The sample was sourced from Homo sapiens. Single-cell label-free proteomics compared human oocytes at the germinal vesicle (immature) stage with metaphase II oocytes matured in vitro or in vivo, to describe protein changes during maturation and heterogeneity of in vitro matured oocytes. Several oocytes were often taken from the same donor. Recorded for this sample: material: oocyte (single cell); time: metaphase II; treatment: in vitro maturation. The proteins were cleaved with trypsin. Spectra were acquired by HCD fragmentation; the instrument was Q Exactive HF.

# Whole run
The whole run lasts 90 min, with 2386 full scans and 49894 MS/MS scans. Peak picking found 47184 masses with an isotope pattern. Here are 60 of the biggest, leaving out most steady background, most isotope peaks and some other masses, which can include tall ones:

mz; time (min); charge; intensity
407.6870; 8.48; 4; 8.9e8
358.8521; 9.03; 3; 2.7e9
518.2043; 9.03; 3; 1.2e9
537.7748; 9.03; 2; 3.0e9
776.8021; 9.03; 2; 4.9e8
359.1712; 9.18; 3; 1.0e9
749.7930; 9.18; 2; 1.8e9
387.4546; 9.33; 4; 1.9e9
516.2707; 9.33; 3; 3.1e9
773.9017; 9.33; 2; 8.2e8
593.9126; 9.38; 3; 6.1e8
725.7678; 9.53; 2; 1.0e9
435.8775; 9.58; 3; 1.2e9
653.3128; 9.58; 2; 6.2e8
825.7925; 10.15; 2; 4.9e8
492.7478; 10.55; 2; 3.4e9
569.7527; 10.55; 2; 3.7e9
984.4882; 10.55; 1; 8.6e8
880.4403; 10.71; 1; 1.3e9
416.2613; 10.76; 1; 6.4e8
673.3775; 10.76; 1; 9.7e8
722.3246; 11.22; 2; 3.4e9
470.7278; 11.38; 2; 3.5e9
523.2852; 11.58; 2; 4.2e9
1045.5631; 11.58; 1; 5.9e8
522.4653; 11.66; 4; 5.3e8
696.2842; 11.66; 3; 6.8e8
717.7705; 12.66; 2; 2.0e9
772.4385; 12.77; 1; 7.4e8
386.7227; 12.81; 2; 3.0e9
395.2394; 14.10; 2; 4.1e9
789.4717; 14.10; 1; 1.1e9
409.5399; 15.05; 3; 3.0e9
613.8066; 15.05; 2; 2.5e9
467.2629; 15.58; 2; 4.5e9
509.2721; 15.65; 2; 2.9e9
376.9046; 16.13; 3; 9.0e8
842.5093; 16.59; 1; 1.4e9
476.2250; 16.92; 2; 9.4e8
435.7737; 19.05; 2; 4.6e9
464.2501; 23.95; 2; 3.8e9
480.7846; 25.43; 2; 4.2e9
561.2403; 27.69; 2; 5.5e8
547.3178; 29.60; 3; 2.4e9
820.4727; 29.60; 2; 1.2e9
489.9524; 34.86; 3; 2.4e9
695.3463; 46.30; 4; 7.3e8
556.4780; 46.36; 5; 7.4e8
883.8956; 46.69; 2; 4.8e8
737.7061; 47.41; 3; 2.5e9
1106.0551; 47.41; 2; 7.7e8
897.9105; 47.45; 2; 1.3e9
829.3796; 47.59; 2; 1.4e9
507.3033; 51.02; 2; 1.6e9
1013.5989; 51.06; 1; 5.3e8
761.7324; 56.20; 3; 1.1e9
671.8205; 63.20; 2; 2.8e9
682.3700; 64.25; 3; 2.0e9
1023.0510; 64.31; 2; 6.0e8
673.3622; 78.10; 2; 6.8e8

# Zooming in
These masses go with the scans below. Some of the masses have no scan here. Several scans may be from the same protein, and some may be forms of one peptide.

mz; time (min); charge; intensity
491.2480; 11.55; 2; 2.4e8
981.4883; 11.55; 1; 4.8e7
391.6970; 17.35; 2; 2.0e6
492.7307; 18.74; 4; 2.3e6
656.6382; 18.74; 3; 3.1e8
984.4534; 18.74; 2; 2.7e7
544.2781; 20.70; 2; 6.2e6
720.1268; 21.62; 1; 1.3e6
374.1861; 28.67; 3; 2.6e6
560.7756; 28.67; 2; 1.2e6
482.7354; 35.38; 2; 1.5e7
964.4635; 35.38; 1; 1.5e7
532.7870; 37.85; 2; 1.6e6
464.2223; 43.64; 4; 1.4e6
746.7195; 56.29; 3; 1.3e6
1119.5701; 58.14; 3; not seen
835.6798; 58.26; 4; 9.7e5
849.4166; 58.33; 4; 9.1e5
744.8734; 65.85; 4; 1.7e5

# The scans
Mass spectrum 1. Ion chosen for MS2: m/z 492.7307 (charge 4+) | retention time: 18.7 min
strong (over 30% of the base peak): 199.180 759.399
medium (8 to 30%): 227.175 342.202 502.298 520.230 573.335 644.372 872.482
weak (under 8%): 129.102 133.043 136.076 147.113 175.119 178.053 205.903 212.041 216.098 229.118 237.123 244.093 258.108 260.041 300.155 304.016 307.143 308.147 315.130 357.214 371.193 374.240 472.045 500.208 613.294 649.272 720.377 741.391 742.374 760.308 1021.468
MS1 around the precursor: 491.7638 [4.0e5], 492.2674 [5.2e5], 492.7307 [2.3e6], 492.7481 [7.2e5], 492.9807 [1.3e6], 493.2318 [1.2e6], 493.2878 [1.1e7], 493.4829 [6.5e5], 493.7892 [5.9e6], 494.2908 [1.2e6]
Assignments: 133.043: imm(C(cam)), 175.119: y1+, 216.098: a2+, 244.093: b2+, 315.130: b3+, 520.230: y4+, 649.272: y5+, 760.308: y6-NH3+, 1021.468: b10+
Peptide call: NEAIQAAHDAVAQEGQC[Carbamidomethyl]R
Assignment confidence: 90%

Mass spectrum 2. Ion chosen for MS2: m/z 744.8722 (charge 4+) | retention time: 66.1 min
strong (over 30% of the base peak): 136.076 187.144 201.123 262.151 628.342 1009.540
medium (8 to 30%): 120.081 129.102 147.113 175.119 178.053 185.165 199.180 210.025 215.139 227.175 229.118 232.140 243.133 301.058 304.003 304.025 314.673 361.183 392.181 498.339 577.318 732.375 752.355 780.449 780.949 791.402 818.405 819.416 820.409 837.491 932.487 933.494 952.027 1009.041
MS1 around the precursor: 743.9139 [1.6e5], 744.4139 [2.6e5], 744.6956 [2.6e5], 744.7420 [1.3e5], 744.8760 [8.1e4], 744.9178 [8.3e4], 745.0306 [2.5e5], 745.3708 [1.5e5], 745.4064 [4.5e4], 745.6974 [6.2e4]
Assignments: 120.081: imm(F), 136.076: imm(Y), 175.119: y1+, 232.140: y2+, 752.355: y6+, 818.405: b7+
Peptide call: VDDKVNFHFILFNNVDGHLYELDGR
Assignment confidence: 60%
Likely also present: DLYANTVLSGGTTM[Oxidation]YPGIADR [z=3] - 229.118: b2+, 361.183: y3+, 392.181: b3+, 628.342: y6+, 791.402: y7+

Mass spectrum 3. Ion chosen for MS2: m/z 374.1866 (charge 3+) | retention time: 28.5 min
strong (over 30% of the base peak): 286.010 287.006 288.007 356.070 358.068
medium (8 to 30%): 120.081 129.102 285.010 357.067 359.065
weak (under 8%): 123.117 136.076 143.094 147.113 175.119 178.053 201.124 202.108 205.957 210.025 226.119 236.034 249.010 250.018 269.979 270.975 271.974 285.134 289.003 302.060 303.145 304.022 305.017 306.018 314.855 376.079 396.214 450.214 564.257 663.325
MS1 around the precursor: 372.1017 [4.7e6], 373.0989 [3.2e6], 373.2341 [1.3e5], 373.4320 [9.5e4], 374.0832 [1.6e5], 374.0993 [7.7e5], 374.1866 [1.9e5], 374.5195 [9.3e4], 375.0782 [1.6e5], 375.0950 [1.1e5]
Assignments: 120.081: imm(F), 285.134: y2-H2O+, 303.145: y2+, 396.214: y6++, 450.214: y3+, 564.257: y4+, 663.325: y5+
Peptide call: VDDKVNFHF
Assignment confidence: 90%

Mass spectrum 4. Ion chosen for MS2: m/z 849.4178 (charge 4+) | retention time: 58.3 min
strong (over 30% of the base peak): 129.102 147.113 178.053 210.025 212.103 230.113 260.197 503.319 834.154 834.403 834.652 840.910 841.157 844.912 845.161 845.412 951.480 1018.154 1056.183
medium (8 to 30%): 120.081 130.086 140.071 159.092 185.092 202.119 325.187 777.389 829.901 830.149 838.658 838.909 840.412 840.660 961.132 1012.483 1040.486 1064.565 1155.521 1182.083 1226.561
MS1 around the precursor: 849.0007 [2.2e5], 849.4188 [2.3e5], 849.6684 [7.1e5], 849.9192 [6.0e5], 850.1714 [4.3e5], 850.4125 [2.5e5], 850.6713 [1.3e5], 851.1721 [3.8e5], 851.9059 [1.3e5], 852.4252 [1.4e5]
Assignments: 120.081: imm(F), 129.102: y1-H2O+, 130.086: y1-NH3+, 147.113: y1+, 202.119: a2+, 212.103: b2-H2O+, 230.113: b2+, 260.197: y2+, 325.187: b3-H2O+, 503.319: y5+, 834.403: b24+++, 844.912: precursor-H2O++++, 845.161: precursor-NH3++++, 845.412: precursor-NH3++++ 13C, 951.480: y9+, 961.132: y27+++, 1018.154: y29+++, 1040.486: y19++, 1064.565: y10+, 1182.083: y22++
Peptide call: QTIGNSC[Carbamidomethyl]GTIGLIHAVANNQDKLGFEDGSVLK with a potassium ion in place of a proton (+37.956 Da); the site is not settled
Assignment confidence: 40%

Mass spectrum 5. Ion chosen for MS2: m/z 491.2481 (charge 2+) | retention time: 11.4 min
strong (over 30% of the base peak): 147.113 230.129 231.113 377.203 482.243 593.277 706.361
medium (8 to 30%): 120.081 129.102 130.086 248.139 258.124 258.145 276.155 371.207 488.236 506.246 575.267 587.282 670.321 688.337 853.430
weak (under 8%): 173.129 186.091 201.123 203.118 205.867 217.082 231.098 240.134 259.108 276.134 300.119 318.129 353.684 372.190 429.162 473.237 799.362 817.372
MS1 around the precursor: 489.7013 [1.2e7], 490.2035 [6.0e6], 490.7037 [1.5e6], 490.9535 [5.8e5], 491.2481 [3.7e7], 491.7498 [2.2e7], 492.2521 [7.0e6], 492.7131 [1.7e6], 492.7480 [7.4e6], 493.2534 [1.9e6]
Assignments: 120.081: imm(F), 129.102: y1-H2O+, 130.086: y1-NH3+, 147.113: y1+, 173.129: LS-CO internal, 201.123: LS internal, 217.082: SE internal, 231.098: ET internal, 248.139: a2+, 258.124: b2-H2O+, 258.145: y2-H2O+, 259.108: b2-NH3+, 276.134: b2+, 276.155: y2+, 300.119: SET-H2O internal, 318.129: SET internal, 353.684: y6++, 371.207: b3-H2O+, 372.190: b3-NH3+, 377.203: y3+, 482.243: precursor-H2O++, 488.236: y4-H2O+, 506.246: y4+, 575.267: y5-H2O+, 587.282: b5-H2O+, 593.277: y5+, 706.361: y6+, 817.372: b7-H2O+, 853.430: y7+
Peptide call: QFLSETEK
Assignment confidence: 99%

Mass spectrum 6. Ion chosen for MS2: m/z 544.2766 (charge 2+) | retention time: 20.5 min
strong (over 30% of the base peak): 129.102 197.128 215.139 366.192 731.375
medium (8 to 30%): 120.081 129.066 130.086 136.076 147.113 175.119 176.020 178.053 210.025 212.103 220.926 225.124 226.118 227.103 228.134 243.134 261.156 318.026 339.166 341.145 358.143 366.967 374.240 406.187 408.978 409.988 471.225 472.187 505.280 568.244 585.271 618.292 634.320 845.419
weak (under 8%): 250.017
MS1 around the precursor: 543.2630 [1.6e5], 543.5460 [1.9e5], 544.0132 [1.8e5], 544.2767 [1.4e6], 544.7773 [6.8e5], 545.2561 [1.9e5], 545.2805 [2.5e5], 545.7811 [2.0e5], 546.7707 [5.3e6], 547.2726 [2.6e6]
Assignments: 129.102: y1-H2O+, 130.086: y1-NH3+, 147.113: y1+, 212.103: NP internal, 215.139: a2+, 225.124: b2-H2O+, 227.103: PE internal, 228.134: IN internal, 243.134: b2+, 261.156: y2+, 339.166: b3-H2O+, 341.145: NPE internal, 358.143: PEM internal, 366.192: y6++, 374.240: y3+, 471.225: PEML internal, 472.187: NPEM internal, 505.280: y4+, 585.271: PEMLN internal, 634.320: y5+, 731.375: y6+, 845.419: y7+
Peptide call: EINPEMLNK
Assignment confidence: 99%

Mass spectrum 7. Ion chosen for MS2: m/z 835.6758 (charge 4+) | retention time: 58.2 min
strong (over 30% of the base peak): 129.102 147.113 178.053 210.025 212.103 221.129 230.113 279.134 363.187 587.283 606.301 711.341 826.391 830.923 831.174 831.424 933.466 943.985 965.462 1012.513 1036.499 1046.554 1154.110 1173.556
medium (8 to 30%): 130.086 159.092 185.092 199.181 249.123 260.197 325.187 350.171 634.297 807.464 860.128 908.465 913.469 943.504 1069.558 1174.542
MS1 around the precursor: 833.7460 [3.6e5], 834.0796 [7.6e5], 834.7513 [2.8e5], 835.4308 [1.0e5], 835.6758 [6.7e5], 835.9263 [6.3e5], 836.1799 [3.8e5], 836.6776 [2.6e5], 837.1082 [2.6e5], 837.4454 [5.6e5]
Assignments: 129.102: y1-H2O+, 130.086: y1-NH3+, 147.113: y1+, 212.103: b2-H2O+, 230.113: b2+, 260.197: y2+, 325.187: b3-H2O+, 606.301: y17+++, 831.174: precursor-H2O++++, 831.424: precursor-H2O++++ 13C, 933.466: y9-H2O+, 965.462: b28+++, 1046.554: y10-H2O+
Peptide call: QTIGNSC[Carbamidomethyl]GTIGLIHAVAN[Ammonia-loss]NQDKLGFEDGSVLK
Assignment confidence: 10%
Alternative assignments: QTIGNSC[Carbamidomethyl]GTIGLIHAVANN[Ammonia-loss]QDKLGFEDGSVLK 10%; QTIGNSC[Carbamidomethyl]GTIGLIHAVANNQ[Ammonia-loss]DKLGFEDGSVLK 5%; QTIGN[Ammonia-loss]SC[Carbamidomethyl]GTIGLIHAVANNQDKLGFEDGSVLK 5%
The site of the modification is ambiguous.

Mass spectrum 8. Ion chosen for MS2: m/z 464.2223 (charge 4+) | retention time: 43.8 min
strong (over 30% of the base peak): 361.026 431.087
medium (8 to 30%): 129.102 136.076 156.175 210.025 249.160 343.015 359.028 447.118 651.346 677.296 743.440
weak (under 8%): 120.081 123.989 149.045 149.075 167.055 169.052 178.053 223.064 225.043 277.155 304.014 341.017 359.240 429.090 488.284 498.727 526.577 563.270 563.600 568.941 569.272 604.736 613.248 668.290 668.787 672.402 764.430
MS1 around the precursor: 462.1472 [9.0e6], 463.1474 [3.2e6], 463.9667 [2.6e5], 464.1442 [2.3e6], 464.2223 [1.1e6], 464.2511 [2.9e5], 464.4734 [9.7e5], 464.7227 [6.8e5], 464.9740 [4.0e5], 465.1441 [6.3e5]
Assignments: no assignments
Peptide call: unassigned

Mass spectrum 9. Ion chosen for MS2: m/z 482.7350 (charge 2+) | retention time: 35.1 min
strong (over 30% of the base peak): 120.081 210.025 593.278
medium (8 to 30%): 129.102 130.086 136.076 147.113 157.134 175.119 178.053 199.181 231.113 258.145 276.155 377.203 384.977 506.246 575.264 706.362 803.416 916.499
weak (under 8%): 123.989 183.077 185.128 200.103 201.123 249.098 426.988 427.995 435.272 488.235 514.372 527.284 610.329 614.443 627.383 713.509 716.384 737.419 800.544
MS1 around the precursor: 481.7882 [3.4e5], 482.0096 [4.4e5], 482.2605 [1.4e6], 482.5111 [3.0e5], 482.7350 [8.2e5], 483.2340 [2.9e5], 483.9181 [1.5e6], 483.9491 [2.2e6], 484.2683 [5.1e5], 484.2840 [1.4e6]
Compared with scan 5, the neutral mass is about 17.03 Da lighter. Shared peaks include scan 5's y1+, y2+, y3+, y4+, y5+ and y6+.
Assignments: 120.081: imm(F), 129.102: y1-H2O+, 130.086: y1-NH3+, 147.113: y1+, 201.123: LS internal, 231.113: a2+, 258.145: y2-H2O+, 276.155: y2+, 377.203: y3+, 488.235: y4-H2O+, 506.246: y4+, 575.264: y5-H2O+, 593.278: y5+, 706.362: y6+
Peptide call: [Gln->pyro-Glu]-QFLSETEK
Assignment confidence: 99%
Likely also present: IAQNFGLQHLSSGHFLR [z=4] - 175.119: y1+, 185.128: b2+, 435.272: y3+, 716.384: y6+, 803.416: y7+, 916.499: y8+

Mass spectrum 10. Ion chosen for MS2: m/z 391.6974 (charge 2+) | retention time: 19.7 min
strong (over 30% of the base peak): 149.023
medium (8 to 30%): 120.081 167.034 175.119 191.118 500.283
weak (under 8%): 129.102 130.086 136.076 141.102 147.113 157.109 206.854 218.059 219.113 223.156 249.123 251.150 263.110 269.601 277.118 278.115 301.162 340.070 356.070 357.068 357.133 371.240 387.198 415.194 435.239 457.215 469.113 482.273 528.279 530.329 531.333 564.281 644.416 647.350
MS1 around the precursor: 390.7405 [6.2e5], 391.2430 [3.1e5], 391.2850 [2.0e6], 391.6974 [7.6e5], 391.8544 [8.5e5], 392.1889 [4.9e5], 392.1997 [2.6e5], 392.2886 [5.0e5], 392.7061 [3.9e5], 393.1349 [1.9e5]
Assignments: 120.081: imm(F), 129.102: y1-H2O+, 130.086: y1-NH3+, 147.113: y1+, 191.118: a2+, 219.113: b2+, 500.283: y5-CH4SO+, 564.281: y5+, 647.350: y6-CH4SO+
Peptide call: AFM[Oxidation]AAQK
Assignment confidence: 85%

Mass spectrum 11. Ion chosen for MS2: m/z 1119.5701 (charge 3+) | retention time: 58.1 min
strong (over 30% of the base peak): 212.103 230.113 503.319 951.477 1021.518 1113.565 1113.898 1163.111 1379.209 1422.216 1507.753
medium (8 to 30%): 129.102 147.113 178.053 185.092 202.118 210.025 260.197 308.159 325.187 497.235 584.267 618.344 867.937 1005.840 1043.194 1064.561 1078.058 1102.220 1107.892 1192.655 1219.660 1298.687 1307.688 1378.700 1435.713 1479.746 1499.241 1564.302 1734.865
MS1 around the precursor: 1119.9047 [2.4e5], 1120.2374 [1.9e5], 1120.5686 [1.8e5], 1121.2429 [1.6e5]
Assignments: 129.102: y1-H2O+, 147.113: y1+, 202.118: a2+, 212.103: b2-H2O+, 230.113: b2+, 260.197: y2+, 325.187: b3-H2O+, 497.235: b5-NH3+, 503.319: y5+, 584.267: b6-NH3+, 618.344: y6+, 867.937: y16++, 951.477: y9+, 1021.518: y19++, 1043.194: y30+++, 1064.561: y10+, 1078.058: y20++, 1113.565: precursor-H2O+++, 1113.898: precursor-NH3+++, 1163.111: y22++, 1192.655: y11+, 1219.660: y23++, 1298.687: y25++, 1307.688: y12+, 1378.700: y26++, 1379.209: y26++ 13C, 1422.216: y27++, 1499.241: y29-NH3++, 1507.753: y29++, 1564.302: y30++, 1734.865: y16+
Peptide call: QTIGNSC[Carbamidomethyl]GTIGLIHAVANNQDKLGFEDGSVLK
Assignment confidence: 99%

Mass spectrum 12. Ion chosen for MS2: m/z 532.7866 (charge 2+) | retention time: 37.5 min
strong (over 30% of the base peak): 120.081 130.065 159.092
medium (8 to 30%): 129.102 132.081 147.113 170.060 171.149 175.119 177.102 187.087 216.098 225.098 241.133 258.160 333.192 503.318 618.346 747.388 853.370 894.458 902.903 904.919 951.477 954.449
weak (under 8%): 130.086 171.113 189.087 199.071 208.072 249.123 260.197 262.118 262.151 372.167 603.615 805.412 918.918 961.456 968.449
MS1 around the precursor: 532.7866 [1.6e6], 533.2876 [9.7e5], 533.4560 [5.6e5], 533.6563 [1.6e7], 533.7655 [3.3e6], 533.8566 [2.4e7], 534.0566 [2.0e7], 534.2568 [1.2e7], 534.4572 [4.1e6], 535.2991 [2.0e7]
Against scan 11, the neutral mass is about 2292.13 Da lighter. Recurring here: scan 11's y1+, y2+, y5+, y6+ and y9+.
Assignments: 120.081: imm(F), 129.102: y1-H2O+, 130.086: y1-NH3+, 147.113: y1+, 171.113: b2+, 260.197: y2+, 503.318: y5+, 618.346: y6+, 747.388: y7+, 894.458: y8+, 951.477: y9+
Peptide call: LGFEDGSVLK
Assignment confidence: 99%

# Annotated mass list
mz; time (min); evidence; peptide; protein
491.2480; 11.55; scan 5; QFLSETEK; UCHL1
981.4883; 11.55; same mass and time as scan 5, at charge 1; QFLSETEK; UCHL1
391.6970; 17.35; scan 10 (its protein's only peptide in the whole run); AFM[Oxidation]AAQK; ESRP1 (rests on one peptide)
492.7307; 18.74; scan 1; NEAIQAAHDAVAQEGQC[Carbamidomethyl]R; UCHL1
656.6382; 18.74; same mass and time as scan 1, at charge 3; NEAIQAAHDAVAQEGQC[Carbamidomethyl]R; UCHL1
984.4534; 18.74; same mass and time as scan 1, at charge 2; NEAIQAAHDAVAQEGQC[Carbamidomethyl]R; UCHL1
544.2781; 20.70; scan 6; EINPEMLNK; UCHL1
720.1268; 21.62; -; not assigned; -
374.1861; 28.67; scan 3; VDDKVNFHF; UCHL1
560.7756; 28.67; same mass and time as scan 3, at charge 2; VDDKVNFHF; UCHL1
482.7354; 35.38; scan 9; [Gln->pyro-Glu]-QFLSETEK; UCHL1
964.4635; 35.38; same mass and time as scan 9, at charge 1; [Gln->pyro-Glu]-QFLSETEK; UCHL1
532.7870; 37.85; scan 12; LGFEDGSVLK; UCHL1
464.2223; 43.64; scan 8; not assigned; -
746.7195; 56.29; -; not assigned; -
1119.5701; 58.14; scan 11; QTIGNSC[Carbamidomethyl]GTIGLIHAVANNQDKLGFEDGSVLK; UCHL1
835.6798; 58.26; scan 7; QTIGNSC[Carbamidomethyl]GTIGLIHAVAN[Ammonia-loss]NQDKLGFEDGSVLK (only a guess); UCHL1, if the peptide is right
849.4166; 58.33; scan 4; QTIGNSC[Carbamidomethyl]GTIGLIHAVANNQDKLGFEDGSVLK plus a potassium ion in place of a proton (+37.956 Da), site not determined (only a guess); UCHL1, if the peptide is right
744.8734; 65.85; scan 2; VDDKVNFHFILFNNVDGHLYELDGR (uncertain); UCHL1, if the peptide is right

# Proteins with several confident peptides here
- Scans 1, 3, 5, 6, 9, 11 and 12: 6 peptides of Ubiquitin carboxyl-terminal hydrolase isozyme L1 (UCHL1, P09936). These scans cover residues 7-15, 84-123 and 136-162 of its 223 residues. Scans 2, 4 and 7 may belong here too.